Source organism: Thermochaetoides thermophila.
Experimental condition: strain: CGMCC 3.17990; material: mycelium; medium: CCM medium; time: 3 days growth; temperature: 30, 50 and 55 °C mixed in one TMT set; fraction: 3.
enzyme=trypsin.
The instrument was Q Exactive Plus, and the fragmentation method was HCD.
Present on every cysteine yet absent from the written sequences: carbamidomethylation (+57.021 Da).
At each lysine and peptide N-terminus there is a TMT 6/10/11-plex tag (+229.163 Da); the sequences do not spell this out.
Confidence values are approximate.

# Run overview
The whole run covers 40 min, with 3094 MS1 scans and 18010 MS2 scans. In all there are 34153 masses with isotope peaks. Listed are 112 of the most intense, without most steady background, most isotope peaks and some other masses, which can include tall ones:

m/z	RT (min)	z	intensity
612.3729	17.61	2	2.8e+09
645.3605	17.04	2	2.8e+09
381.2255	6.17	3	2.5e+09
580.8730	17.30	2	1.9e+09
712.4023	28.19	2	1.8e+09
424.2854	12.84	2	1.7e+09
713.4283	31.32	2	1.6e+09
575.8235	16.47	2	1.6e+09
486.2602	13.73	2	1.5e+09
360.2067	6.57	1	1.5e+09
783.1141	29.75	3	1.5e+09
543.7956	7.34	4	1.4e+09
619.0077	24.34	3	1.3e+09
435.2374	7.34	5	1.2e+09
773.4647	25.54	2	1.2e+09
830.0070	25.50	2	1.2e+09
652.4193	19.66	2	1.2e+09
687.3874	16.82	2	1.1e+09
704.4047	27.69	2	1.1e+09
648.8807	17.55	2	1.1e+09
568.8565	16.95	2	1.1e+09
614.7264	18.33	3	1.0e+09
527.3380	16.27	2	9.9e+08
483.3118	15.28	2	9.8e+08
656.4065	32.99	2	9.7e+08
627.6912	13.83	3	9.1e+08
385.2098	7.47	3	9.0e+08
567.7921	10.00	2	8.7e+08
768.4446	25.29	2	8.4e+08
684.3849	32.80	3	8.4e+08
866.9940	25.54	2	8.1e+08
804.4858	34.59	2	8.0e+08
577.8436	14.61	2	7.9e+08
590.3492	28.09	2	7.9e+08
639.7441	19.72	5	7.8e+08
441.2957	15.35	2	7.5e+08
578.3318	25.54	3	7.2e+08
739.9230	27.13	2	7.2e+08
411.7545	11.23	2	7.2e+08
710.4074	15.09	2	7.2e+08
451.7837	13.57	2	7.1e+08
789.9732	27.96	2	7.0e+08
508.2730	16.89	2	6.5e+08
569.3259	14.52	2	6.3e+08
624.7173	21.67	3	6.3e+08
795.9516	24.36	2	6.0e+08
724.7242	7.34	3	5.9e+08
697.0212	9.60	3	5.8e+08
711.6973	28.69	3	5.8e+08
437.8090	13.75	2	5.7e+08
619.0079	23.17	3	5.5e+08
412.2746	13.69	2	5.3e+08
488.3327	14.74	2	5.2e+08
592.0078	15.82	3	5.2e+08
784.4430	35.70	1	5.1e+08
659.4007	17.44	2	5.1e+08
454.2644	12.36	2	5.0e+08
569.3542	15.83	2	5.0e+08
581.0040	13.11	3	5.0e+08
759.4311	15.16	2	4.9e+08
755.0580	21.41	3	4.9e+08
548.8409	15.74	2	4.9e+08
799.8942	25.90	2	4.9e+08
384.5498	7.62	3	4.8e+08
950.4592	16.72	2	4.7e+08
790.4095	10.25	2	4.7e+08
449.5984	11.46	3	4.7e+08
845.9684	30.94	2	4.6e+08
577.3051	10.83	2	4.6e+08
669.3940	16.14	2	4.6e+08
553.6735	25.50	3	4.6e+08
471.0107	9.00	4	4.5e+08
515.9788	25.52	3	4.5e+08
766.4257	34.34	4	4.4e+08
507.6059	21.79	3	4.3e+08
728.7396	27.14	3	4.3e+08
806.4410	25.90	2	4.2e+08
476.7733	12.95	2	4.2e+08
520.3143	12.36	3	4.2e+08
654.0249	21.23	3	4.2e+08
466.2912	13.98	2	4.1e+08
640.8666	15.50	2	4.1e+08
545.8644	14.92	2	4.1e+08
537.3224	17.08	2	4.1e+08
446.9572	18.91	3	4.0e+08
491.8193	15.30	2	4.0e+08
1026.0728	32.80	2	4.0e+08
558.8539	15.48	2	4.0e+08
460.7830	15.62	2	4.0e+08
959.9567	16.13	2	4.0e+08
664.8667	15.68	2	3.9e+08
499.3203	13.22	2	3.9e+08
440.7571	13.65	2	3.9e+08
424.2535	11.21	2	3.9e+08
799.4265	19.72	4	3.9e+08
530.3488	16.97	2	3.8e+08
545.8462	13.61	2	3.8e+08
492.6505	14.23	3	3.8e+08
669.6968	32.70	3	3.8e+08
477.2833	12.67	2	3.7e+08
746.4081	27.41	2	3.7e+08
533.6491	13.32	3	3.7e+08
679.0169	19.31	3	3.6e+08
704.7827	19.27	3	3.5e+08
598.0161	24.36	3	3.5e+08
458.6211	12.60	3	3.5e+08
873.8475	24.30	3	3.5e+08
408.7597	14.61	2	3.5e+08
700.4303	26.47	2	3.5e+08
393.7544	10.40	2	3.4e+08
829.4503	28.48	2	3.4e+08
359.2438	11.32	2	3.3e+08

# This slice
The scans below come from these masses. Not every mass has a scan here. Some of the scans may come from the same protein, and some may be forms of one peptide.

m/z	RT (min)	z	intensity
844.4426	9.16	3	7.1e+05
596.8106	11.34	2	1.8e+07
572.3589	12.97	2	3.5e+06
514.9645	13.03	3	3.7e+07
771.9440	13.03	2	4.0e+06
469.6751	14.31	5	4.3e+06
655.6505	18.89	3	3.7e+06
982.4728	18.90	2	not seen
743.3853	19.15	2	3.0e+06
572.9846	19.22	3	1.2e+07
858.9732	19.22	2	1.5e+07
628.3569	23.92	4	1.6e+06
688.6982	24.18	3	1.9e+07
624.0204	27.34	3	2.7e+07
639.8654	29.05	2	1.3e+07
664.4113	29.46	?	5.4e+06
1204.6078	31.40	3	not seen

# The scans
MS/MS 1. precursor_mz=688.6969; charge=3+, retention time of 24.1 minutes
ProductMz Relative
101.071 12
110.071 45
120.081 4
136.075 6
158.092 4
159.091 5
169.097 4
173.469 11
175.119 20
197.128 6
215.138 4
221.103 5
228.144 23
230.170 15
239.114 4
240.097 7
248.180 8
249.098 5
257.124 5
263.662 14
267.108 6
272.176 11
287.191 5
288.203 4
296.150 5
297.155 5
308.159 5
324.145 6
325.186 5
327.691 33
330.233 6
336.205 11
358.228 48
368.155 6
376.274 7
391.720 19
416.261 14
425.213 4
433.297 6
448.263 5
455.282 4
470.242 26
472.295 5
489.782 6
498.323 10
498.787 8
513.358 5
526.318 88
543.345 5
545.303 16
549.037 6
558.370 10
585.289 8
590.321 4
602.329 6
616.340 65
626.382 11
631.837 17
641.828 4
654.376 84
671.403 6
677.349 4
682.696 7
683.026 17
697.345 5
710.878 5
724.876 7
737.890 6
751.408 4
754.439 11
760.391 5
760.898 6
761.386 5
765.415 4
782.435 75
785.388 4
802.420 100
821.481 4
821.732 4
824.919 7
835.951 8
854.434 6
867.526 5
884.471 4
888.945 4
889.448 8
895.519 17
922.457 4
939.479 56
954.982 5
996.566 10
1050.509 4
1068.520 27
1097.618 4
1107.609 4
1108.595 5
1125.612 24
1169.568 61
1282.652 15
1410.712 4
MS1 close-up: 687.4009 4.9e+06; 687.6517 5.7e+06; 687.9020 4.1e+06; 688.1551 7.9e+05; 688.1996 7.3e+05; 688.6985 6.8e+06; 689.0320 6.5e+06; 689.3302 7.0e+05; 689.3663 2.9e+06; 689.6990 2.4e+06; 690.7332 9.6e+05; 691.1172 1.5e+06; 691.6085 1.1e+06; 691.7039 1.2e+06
Sequence: GAPAQQITEHWAEQLR
Est. probability: 0.99
Other candidates: none found
Identified fragments: imm Q 101.071; imm H 110.071; y1-NH3 158.092; imm W 159.091; int. AP 169.097; y1 175.119; int. IT-H2O 197.128; int. IT 215.138; tag ion 230.170; int. EH-CO 239.114; int. EH-H2O 249.098; int. QQ 257.124; int. EH 267.108; b1 287.191; y2 288.203; int. HW-CO 296.150; int. PAQ 297.155; int. HW 324.145; a2 330.233; b2 358.228; int. TEH 368.155; y3 416.261; int. PAQQ 425.213; b3 455.282; y7 2+ 470.242; a4 498.323; b4 526.318; y4 545.303; y9 2+ 585.289; y5 616.340; a5 626.382; b10 2+ 631.837; y10 2+ 641.828; b5 654.376; parent-H2O 3+ 682.696; parent-NH3 3+ 683.026; y11-NH3 2+ 697.345; b11 2+ 724.876; a6 754.439; b12 2+ 760.391; b12 2+ 13C 760.898; b6-NH3 765.415; b6 782.435; y6-NH3 785.388; y6 802.420; b13 2+ 824.919; a7 867.526; b14 2+ 888.945; y15 2+ 889.448; b7 895.519; y7-NH3 922.457; y7 939.479; b8 996.566; y8-H2O 1050.509; y8 1068.520; a9 1097.618; b9 1125.612; y9 1169.568; y10 1282.652; y11 1410.712

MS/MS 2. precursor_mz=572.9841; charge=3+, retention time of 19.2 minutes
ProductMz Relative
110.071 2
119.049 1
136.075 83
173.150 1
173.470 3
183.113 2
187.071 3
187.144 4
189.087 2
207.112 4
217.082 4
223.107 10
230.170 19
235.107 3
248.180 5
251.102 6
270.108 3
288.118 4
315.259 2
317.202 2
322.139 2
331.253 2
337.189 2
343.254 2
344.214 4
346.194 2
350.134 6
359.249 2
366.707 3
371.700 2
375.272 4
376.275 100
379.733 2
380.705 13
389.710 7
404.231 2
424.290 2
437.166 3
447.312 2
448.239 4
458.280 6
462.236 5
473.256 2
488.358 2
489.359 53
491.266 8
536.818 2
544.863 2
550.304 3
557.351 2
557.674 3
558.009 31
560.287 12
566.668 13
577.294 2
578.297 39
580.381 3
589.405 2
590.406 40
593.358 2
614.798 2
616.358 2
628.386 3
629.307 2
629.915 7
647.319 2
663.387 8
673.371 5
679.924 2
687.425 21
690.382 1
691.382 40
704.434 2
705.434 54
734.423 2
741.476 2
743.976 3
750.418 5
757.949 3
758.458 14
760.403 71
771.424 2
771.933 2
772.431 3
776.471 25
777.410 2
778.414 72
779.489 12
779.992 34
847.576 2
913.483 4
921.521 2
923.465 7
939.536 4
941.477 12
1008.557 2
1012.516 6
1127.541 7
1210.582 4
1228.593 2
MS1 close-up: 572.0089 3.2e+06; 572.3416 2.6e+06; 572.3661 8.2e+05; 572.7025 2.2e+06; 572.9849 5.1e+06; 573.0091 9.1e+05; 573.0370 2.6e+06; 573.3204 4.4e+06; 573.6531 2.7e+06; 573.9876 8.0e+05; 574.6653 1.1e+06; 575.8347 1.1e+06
Sequence: SSSSLSYADTIK
Est. probability: 0.99
Other candidates: none found
Identified fragments: imm Y 136.075; int. AD 187.071; int. DT-CO 189.087; int. YA-CO 207.112; int. DT 217.082; int. SY-CO 223.107; tag ion 230.170; int. YA 235.107; int. SY 251.102; int. ADT-H2O 270.108; int. ADT 288.118; b1 317.202; int. SYA 322.139; y4-H2O 2+ 344.214; int. YAD 350.134; y1-NH3 359.249; y1 376.275; y5-H2O 2+ 379.733; b2 404.231; int. SYAD 437.166; b3-H2O 473.256; y2 489.359; b3 491.266; a4 550.304; b4-H2O 560.287; b4 578.297; y3 590.406; a5 663.387; b5-H2O 673.371; y4-H2O 687.425; b5 691.382; y4 705.434; a6 750.418; y5-H2O 758.458; b6-H2O 760.403; y5 776.471; b6 778.414; a7 913.483; y6-H2O 921.521; b7-H2O 923.465; y6 939.536; b7 941.477; y7-H2O 1008.557; b8 1012.516; b9 1127.541; b10-H2O 1210.582; b10 1228.593

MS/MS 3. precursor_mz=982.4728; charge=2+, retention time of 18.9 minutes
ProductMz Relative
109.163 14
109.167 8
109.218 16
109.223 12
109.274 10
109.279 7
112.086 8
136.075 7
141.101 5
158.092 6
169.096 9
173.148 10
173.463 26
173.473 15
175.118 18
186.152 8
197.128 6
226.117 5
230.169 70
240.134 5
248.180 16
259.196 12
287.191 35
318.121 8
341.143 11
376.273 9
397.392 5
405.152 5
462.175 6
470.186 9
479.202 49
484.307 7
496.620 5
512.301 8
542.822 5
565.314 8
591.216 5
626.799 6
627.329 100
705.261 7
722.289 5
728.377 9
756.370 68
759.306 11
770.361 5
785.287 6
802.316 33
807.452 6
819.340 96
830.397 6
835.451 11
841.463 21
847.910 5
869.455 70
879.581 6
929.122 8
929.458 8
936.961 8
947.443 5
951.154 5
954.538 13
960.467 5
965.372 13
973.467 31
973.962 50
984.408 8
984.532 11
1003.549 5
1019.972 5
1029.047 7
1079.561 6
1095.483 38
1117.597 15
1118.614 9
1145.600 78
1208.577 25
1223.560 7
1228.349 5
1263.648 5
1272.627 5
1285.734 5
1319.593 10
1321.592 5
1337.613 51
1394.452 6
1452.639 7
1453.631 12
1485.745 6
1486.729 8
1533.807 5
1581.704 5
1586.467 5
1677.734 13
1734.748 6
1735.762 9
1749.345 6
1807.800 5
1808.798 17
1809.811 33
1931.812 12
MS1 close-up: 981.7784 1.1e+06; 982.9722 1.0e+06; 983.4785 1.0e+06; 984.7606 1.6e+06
Sequence: GPQDEILYPNEGSCR
Est. probability: 0.99
Other candidates: none found
Identified fragments: imm R-NH3 112.086; imm Y 136.075; y1-NH3 158.092; y1 175.118; int. PQ 226.117; tag ion 230.169; a1 259.196; b1 287.191; y2-NH3 318.121; int. PQD 341.143; y3-NH3 405.152; y4-NH3 462.175; int. PQDE 470.186; y4 479.202; a3 484.307; b3 512.301; y5-NH3 591.216; b4 627.329; y6-NH3 705.261; y6 722.289; a5 728.377; b5 756.370; y7-NH3 802.316; y7 819.340; a6 841.463; b6 869.455; y8-NH3 965.372; parent-H2O 2+ 973.467; parent-NH3 2+ 973.962; y9 1095.483; b8 1145.600; y10 1208.577; y11-H2O 1319.593; y11 1337.613; y12 1452.639; y12 13C 1453.631; b11 1485.745

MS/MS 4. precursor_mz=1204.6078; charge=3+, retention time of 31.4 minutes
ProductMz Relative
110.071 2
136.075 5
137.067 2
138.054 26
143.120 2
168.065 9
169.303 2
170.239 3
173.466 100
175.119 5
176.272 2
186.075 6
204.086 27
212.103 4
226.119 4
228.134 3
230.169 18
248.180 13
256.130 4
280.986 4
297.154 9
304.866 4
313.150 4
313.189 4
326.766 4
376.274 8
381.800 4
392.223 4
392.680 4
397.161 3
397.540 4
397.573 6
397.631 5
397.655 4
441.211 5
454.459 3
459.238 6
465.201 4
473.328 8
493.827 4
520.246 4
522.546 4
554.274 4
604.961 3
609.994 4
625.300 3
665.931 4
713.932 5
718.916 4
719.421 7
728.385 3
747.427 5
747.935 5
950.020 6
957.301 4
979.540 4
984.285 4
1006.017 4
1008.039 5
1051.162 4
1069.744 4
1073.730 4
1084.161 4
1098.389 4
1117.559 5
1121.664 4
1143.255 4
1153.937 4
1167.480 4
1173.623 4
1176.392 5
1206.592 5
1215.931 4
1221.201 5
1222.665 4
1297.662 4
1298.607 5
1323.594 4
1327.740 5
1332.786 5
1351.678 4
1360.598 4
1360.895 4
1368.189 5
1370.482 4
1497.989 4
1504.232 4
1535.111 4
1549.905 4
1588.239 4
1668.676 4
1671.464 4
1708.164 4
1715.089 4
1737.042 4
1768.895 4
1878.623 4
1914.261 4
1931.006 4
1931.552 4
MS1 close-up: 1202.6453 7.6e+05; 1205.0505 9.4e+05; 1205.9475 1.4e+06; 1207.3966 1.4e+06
Sequence: none found

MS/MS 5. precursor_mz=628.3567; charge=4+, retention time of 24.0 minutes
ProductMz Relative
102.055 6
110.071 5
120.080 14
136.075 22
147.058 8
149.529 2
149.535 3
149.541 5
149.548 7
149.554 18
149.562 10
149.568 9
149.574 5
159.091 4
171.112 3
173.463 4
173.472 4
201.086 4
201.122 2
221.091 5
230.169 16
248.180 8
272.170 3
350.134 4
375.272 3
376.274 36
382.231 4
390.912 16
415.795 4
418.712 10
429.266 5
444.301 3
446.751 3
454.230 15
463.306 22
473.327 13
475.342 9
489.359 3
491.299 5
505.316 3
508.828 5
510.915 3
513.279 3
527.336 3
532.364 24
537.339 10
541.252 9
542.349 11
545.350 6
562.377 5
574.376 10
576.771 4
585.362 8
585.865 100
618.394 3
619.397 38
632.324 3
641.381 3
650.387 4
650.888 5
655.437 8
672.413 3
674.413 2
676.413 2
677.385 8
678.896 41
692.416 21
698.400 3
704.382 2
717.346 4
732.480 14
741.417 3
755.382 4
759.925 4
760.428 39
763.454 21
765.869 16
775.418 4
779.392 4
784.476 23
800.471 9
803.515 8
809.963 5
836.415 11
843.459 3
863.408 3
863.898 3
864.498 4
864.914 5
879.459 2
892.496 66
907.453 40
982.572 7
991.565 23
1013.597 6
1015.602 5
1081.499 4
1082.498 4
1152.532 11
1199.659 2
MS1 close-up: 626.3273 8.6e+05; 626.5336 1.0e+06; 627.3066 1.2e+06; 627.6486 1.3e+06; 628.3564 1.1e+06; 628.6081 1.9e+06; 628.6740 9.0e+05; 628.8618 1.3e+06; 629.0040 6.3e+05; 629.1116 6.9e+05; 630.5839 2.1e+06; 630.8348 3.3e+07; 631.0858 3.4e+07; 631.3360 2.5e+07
Sequence: TITFAEVYGEPGGEKPK
Est. probability: 0.99
Other candidates: none found
Identified fragments: imm E 102.055; imm F 120.080; imm Y 136.075; int. AE 201.086; int. YG 221.091; tag ion 230.169; int. YGE 350.134; y1 376.274; y7 3+ 390.912; y3 2+ 415.795; b2 444.301; y2 473.327; y5 2+ 508.828; b3-H2O 527.336; y6 2+ 537.339; b3 545.350; y7 2+ 585.865; y8-H2O 2+ 641.381; y8 2+ 650.387; y8 2+ 13C 650.888; b4-H2O 674.413; y9 2+ 678.896; b4 692.416; int. PGGEK 698.400; y10 2+ 760.428; b5 763.454; y11 2+ 809.963; a6 864.498; b6 892.496; b7 991.565

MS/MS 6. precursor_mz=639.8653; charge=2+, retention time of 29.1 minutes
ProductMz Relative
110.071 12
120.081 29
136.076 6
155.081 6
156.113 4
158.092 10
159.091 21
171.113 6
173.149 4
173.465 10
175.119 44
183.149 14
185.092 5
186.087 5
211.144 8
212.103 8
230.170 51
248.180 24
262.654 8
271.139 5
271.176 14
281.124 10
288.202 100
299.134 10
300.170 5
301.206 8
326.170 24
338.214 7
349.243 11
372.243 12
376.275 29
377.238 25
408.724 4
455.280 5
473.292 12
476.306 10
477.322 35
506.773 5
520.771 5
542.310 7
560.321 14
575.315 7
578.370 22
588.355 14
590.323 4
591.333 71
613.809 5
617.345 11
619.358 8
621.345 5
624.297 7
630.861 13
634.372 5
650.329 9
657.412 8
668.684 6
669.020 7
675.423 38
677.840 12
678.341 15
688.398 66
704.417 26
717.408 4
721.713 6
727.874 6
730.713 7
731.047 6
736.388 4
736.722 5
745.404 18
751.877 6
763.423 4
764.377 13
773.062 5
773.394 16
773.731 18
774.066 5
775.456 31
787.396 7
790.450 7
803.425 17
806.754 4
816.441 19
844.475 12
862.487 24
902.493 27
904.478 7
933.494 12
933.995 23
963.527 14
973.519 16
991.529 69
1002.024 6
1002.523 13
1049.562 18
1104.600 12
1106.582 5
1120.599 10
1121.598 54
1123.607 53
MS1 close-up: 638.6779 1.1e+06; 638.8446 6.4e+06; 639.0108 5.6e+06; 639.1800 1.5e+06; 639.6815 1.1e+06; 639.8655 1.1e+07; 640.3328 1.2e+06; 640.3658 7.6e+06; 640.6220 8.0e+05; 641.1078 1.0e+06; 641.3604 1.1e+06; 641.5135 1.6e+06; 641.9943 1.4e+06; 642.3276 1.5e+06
Sequence: FVDLASELR
Est. probability: 0.99
Other candidates: none found
Identified fragments: imm F 120.081; y1-NH3 158.092; y1 175.119; tag ion 230.170; y2-NH3 271.176; y2 288.202; a1 349.243; b1 377.238; b2 476.306; y5 575.315; b3 591.333; parent-H2O 2+ 630.861; y6 688.398; b4 704.417; b5 775.456; y7 803.425; b6-H2O 844.475; b6 862.487; y8 902.493; b7-H2O 973.519; b7 991.529

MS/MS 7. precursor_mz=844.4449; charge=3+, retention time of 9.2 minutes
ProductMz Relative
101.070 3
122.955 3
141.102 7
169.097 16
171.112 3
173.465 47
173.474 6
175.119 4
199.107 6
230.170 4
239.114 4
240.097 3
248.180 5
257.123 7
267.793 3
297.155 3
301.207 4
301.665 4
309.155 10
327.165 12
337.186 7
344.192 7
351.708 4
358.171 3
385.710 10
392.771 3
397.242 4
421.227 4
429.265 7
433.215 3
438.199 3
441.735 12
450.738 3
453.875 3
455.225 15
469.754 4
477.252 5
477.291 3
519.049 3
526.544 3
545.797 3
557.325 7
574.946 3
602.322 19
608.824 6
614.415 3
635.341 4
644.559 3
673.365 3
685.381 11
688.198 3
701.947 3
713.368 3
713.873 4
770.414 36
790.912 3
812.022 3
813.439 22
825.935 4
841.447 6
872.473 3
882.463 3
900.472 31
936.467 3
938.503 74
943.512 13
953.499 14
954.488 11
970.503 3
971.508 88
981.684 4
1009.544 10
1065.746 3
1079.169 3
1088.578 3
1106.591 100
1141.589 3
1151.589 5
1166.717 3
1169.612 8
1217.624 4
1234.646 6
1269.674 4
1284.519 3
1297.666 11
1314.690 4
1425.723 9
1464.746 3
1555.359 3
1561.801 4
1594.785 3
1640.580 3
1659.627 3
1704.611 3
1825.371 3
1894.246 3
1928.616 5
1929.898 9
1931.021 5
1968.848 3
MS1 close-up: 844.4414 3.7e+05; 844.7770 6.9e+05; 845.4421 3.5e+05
Sequence: AQQQQSAPTQQPAPAPAPATTGR
Est. probability: 0.99
Other candidates: none found
Identified fragments: imm Q 101.070; int. AP-CO 141.102; int. AP 169.097; int. PT-CO 171.112; y1 175.119; int. PT 199.107; tag ion 230.170; int. QQ 257.123; int. QPA 297.155; b1 301.207; y6 2+ 301.665; int. PTQ-H2O 309.155; int. PTQ 327.165; y7 2+ 337.186; int. TQQ 358.171; y8 2+ 385.710; y9 2+ 421.227; b2 429.265; int. PTQQ 455.225; y10 2+ 469.754; b3 557.325; y6 602.322; y13-H2O 2+ 608.824; y7 673.365; b4 685.381; y8 770.414; b5 813.439; y9 841.447; a6 872.473; b6-H2O 882.463; b6 900.472; y10 938.503; a7 943.512; b7-H2O 953.499; b7-NH3 954.488; b7 971.508; y11 1009.544; y12-H2O 1088.578; y12 1106.591; b9-H2O 1151.589; b9 1169.612; y13-NH3 1217.624; y13 1234.646; a10 1269.674; b10 1297.666; b11 1425.723

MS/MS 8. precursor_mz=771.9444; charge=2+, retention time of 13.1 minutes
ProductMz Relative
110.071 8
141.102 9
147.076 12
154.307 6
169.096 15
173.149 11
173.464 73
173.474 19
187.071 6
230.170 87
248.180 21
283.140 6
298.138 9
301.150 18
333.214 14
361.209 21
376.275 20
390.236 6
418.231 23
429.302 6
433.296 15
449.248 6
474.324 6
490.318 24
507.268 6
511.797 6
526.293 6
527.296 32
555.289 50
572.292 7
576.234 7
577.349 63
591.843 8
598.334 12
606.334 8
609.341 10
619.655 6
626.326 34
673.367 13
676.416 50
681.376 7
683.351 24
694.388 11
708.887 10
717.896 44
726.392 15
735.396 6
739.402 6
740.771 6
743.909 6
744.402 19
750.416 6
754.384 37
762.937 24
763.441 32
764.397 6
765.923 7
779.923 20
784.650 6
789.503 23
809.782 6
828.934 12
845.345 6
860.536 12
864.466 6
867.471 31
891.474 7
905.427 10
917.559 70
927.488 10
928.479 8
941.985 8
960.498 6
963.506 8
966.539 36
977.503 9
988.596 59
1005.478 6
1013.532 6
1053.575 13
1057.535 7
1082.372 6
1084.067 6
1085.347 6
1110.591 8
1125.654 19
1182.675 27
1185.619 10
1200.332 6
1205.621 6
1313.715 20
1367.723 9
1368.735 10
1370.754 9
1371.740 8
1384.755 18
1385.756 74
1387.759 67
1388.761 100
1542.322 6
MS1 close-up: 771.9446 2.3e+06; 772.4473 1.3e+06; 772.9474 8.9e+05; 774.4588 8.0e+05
Sequence: MGHAGAIVSGGK
Est. probability: 0.99
Other candidates: none found
Identified fragments: imm H 110.071; tag ion 230.170; int. VSGG 301.150; a1 333.214; b1 361.209; y1 376.275; a2 390.236; b2 418.231; y2 433.296; y3 490.318; b3 555.289; y4 577.349; y11 2+ 591.843; a4 598.334; b4 626.326; y5 676.416; b5 683.351; a6 726.392; b6 754.384; parent-H2O 2+ 762.937; parent-H2O 2+ 13C 763.441; y6 789.503; y7 860.536; b7 867.471; y8 917.559; b8 966.539; y9 988.596; b9 1053.575; b10 1110.591; y10 1125.654; y11 1182.675

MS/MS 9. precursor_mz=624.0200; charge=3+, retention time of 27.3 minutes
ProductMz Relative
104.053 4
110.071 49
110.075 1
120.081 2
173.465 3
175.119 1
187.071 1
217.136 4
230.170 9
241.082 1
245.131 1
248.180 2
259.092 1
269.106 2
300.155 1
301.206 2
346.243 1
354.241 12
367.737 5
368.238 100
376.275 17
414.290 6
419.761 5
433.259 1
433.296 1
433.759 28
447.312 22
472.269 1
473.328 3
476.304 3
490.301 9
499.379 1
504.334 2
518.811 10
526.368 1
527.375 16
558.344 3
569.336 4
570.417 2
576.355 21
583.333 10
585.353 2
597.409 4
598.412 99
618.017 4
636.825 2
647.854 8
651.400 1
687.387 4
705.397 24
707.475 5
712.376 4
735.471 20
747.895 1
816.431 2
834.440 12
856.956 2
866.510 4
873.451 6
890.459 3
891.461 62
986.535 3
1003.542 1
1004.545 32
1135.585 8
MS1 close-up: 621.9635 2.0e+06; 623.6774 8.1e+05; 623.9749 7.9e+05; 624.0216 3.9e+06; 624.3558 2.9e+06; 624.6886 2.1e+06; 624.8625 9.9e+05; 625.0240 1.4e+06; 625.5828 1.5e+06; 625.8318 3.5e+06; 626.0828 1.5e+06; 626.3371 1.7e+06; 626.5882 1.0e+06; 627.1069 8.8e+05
Sequence: ALLAHMLGEEEAK
Est. probability: 0.99
Other candidates: none found
Identified fragments: imm M 104.053; imm H 110.071; int. GE 187.071; int. ML-CO 217.136; tag ion 230.170; int. EE-H2O 241.082; int. ML 245.131; int. EE 259.092; int. HM 269.106; int. LGE 300.155; b1 301.206; b5 2+ 368.238; y1 376.275; b2 414.290; b6 2+ 433.759; y2 447.312; b7 2+ 490.301; a3 499.379; b8 2+ 518.811; b3 527.375; y3-H2O 558.344; a4 570.417; y3 576.355; b9 2+ 583.333; b4 598.412; parent-H2O 3+ 618.017; y9 2+ 636.825; b10 2+ 647.854; y4-H2O 687.387; y4 705.397; a5 707.475; b11 2+ 712.376; b5 735.471; b12 2+ 747.895; y5-H2O 816.431; y5 834.440; b6 866.510; y6-H2O 873.451; y6 891.461; y7-H2O 986.535; y7 1004.545; y8 1135.585

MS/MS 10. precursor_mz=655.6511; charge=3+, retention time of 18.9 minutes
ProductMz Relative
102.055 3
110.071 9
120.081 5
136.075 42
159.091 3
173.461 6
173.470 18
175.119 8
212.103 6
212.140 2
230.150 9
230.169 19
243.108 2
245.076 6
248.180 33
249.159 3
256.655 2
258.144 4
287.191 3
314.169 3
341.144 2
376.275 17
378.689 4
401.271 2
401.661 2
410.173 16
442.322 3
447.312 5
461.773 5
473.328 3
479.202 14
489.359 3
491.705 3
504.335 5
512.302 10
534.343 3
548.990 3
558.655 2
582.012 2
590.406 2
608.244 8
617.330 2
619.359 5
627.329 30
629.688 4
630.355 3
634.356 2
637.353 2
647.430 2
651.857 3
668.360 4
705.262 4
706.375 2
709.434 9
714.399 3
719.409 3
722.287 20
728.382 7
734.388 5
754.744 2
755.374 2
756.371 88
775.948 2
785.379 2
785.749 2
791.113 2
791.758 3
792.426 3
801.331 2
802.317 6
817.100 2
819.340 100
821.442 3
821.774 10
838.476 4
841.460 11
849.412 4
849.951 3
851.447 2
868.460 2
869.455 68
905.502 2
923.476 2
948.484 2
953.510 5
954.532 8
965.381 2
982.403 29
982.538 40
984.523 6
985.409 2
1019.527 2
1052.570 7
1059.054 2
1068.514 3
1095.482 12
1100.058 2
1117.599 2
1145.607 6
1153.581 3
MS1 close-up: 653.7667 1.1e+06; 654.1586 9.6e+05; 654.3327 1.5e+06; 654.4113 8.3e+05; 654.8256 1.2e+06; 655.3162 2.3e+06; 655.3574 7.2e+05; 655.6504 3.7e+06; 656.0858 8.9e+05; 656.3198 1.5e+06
Sequence: GPQDEILYPNEGSCR via the M+1 peak
Est. probability: 0.99
Other candidates: none found
Identified fragments: imm E 102.055; imm Y 136.075; y1 175.119; int. PN 212.103; tag ion 230.169; int. DE 245.076; b1 287.191; int. PQD 341.144; y7-NH3 2+ 401.661; y7 2+ 410.173; y4 479.202; y8 2+ 491.705; b3 512.302; y5 608.244; b4 627.329; y6-NH3 705.262; y6 722.287; b5 756.371; y7-H2O 801.331; y7-NH3 802.317; y7 819.340; a6 841.460; b6-H2O 851.447; b6 869.455; y8-NH3 965.381; y8 982.403; b7 982.538; y9 1095.482; b8 1145.607

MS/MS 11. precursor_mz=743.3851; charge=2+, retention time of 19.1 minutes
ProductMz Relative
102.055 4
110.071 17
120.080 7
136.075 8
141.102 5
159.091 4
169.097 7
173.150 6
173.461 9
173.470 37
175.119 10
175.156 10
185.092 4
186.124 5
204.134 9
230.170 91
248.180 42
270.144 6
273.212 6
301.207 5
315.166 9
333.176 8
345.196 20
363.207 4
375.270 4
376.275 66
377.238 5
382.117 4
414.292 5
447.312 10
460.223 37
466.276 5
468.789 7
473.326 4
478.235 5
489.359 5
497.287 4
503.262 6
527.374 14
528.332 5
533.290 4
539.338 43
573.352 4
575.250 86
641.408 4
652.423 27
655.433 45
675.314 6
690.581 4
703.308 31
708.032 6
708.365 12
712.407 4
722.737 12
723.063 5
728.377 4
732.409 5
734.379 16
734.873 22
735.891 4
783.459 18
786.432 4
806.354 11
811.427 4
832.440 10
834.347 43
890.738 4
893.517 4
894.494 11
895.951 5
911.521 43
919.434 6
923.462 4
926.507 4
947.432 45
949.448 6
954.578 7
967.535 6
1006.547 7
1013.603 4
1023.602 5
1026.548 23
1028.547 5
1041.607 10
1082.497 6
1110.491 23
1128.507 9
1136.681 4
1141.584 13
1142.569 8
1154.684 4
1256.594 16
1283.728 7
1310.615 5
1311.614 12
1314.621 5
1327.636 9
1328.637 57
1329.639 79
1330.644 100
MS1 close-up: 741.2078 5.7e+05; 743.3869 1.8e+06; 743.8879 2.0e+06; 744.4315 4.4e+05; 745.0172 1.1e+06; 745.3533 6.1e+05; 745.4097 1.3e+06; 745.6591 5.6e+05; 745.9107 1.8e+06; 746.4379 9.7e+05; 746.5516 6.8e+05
Sequence: DDDQMLYK
Est. probability: 0.99
Other candidates: none found
Identified fragments: imm Y 136.075; tag ion 230.170; b1 345.196; y1 376.275; b2 460.223; y2 539.338; b3 575.250; y3 652.423; a4 675.314; b4 703.308; parent-H2O 2+ 734.379; parent-NH3 2+ 734.873; y4 783.459; a5 806.354; b5 834.347; y5-NH3 894.494; y5 911.521; a6 919.434; b6 947.432; y6 1026.548; a7 1082.497; b7 1110.491; y7 1141.584

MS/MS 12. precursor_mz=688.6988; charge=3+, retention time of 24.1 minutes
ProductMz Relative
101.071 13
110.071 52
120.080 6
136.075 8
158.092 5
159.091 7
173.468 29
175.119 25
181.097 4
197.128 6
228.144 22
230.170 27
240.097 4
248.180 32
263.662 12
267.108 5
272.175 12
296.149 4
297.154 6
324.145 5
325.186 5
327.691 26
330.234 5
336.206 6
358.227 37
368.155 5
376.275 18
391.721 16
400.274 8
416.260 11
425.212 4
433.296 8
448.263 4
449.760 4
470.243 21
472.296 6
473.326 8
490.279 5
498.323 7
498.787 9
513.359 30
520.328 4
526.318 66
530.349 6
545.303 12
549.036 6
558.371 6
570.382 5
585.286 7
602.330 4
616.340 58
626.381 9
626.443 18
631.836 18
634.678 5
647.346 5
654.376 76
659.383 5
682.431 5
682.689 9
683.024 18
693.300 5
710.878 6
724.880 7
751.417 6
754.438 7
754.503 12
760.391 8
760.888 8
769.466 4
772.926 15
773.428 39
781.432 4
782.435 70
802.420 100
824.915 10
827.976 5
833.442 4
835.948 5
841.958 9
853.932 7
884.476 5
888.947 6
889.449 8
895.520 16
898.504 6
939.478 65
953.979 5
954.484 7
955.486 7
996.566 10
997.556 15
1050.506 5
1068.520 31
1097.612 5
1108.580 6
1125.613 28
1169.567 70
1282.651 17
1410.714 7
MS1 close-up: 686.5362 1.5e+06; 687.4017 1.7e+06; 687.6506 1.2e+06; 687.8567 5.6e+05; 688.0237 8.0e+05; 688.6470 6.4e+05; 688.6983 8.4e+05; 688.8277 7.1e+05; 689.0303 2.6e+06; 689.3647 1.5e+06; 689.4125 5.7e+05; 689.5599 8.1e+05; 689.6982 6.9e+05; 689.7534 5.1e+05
Same precursor as scan 1 and at about the same time. The peaks in common include scan 1's y7, y7 2+, y8, y9, y9 2+, y10, y11 and y15 2+.
Sequence: GAPAQQITEHWAEQLR
Est. probability: 0.99
Other candidates: none found
Identified fragments: imm Q 101.071; imm H 110.071; y1-NH3 158.092; imm W 159.091; y1 175.119; tag ion 230.170; int. EH 267.108; int. HW-CO 296.149; int. PAQ 297.154; int. HW 324.145; a2 330.234; b2 358.227; int. TEH 368.155; y3 416.260; int. PAQQ 425.212; y7 2+ 470.243; a4 498.323; b4 526.318; y4 545.303; y9 2+ 585.286; y5 616.340; a5 626.381; b10 2+ 631.836; b5 654.376; parent-H2O 3+ 682.689; parent-NH3 3+ 683.024; b11 2+ 724.880; a6 754.438; b12 2+ 760.391; y12-H2O 2+ 760.888; b6 782.435; y6 802.420; b13 2+ 824.915; y14 2+ 853.932; b14 2+ 888.947; y15 2+ 889.449; b7 895.520; y7 939.478; b8 996.566; y8-H2O 1050.506; y8 1068.520; a9 1097.612; b9-NH3 1108.580; b9 1125.613; y9 1169.567; y10 1282.651; y11 1410.714

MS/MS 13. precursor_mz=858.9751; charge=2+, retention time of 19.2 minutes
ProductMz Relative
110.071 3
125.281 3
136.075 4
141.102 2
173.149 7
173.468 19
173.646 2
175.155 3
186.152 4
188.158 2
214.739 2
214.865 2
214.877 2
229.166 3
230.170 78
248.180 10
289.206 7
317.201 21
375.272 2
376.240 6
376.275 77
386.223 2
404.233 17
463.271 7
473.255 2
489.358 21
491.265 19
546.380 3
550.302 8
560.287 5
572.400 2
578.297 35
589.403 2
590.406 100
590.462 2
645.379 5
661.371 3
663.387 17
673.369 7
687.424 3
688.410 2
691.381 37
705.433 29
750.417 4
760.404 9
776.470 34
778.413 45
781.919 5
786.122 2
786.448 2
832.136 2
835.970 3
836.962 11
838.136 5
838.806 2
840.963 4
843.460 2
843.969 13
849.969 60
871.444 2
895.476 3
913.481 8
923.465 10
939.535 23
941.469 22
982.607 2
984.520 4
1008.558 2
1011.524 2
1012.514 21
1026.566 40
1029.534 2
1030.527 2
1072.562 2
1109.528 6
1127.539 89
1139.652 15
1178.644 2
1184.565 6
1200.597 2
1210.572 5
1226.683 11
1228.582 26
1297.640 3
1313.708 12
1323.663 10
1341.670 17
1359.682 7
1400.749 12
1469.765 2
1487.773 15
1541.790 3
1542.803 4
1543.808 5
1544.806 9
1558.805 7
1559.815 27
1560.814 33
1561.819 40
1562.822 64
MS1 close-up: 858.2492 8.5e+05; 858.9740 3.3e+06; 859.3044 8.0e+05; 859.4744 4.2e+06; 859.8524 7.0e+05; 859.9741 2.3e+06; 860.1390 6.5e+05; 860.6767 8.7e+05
The same neutral mass as scan 2, at another charge and at about the same time. Shared peaks include that scan's b9, b10, y1, y2, y3, y4, y5 and y6.
Sequence: SSSSLSYADTIK
Est. probability: 0.99
Other candidates: none found
Identified fragments: imm Y 136.075; tag ion 230.170; a1 289.206; b1 317.201; a2 376.240; y1 376.275; b2-H2O 386.223; b2 404.233; a3 463.271; b3-H2O 473.255; y2 489.358; b3 491.265; a4 550.302; b4-H2O 560.287; y3-H2O 572.400; b4 578.297; y3 590.406; a5 663.387; b5-H2O 673.369; y4-H2O 687.424; y4-NH3 688.410; b5 691.381; y4 705.433; a6 750.417; b6-H2O 760.404; y5 776.470; b6 778.413; parent-H2O 2+ 849.969; a7 913.481; b7-H2O 923.465; y6 939.535; b7 941.469; a8 984.520; y7-H2O 1008.558; b8 1012.514; y7 1026.566; b9-H2O 1109.528; b9 1127.539; y8 1139.652; a10 1200.597; b10-H2O 1210.572; y9 1226.683; b10 1228.582; y10 1313.708; b11-H2O 1323.663; b11 1341.670; y11 1400.749

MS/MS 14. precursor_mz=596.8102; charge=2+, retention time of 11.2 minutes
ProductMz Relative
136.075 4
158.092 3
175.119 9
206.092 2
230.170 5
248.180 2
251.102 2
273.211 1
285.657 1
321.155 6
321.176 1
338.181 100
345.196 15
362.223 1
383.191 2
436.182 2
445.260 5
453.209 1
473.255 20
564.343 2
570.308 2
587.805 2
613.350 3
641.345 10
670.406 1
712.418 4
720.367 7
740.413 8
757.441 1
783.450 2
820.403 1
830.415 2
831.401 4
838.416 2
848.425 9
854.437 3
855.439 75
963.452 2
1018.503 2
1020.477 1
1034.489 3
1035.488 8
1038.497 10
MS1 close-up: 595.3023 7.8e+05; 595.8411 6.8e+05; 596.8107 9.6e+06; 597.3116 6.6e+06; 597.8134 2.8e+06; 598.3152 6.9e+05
Sequence: DQPAVDYR
Est. probability: 0.99
Other candidates: none found
Identified fragments: imm Y 136.075; y1-NH3 158.092; y1 175.119; tag ion 230.170; y2-NH3 321.155; y2 338.181; b1 345.196; int. PAVD 383.191; y3-NH3 436.182; a2 445.260; y3 453.209; b2 473.255; b3 570.308; parent-H2O 2+ 587.805; a4 613.350; b4 641.345; a5 712.418; y6 720.367; b5 740.413; y7-H2O 830.415; y7-NH3 831.401; b6-NH3 838.416; y7 848.425; b6 855.439; b7 1018.503

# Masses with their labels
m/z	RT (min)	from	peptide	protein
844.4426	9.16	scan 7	AQQQQSAPTQQPAPAPAPATTGR	SANT SWI3, ADA2, N-coR and TFIIIB'' DNA-binding domain-containing protein (G0SFX6)
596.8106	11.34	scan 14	DQPAVDYR	SANT SWI3, ADA2, N-coR and TFIIIB'' DNA-binding domain-containing protein (G0SFX6)
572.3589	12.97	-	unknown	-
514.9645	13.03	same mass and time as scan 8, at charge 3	MGHAGAIVSGGK	Succinate--CoA ligase [ADP-forming] subunit alpha, mitochondrial (G0SH58)
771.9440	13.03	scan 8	MGHAGAIVSGGK	Succinate--CoA ligase [ADP-forming] subunit alpha, mitochondrial (G0SH58)
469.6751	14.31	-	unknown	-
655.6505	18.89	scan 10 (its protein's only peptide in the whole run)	GPQDEILYPNEGSCR via the M+1 peak	3-phytase (G0SHG8) (rests on one peptide)
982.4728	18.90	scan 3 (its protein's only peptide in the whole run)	GPQDEILYPNEGSCR	3-phytase (G0SHG8) (rests on one peptide)
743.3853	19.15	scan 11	DDDQMLYK	DUF676 domain-containing protein (G0SAL8)
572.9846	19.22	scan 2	SSSSLSYADTIK	Succinate--CoA ligase [ADP-forming] subunit alpha, mitochondrial (G0SH58)
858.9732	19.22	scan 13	SSSSLSYADTIK	Succinate--CoA ligase [ADP-forming] subunit alpha, mitochondrial (G0SH58)
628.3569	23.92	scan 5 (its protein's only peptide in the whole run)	TITFAEVYGEPGGEKPK	Uncharacterized protein (G0S9G9) (rests on one peptide)
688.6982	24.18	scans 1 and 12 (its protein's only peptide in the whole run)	GAPAQQITEHWAEQLR	CCR4-Not complex 3'-5'-exoribonuclease subunit Ccr4 (G0SH31) (rests on one peptide)
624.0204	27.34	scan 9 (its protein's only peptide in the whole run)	ALLAHMLGEEEAK	Phosphatase-like protein (G0S7P6) (rests on one peptide)
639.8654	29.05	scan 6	FVDLASELR	DUF676 domain-containing protein (G0SAL8)
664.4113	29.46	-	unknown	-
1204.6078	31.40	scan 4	unknown	-

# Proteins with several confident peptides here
- Scans 2, 8 and 13: 2 peptides of Succinate--CoA ligase [ADP-forming] subunit alpha, mitochondrial (CTHT_0068800, G0SH58, Chaetomium thermophilum). These scans cover residues 25-36 and 285-296 of its 334 residues.
- Scans 6 and 11: 2 peptides of DUF676 domain-containing protein (CTHT_0042740, G0SAL8, Chaetomium thermophilum). These scans cover residues 283-291 and 751-758 of its 1242 residues.
- Scans 7 and 14: 2 peptides of SANT SWI3, ADA2, N-coR and TFIIIB'' DNA-binding domain-containing protein (CTHT_0072500, G0SFX6, Chaetomium thermophilum). These scans cover residues 102-109 and 164-186 of its 452 residues.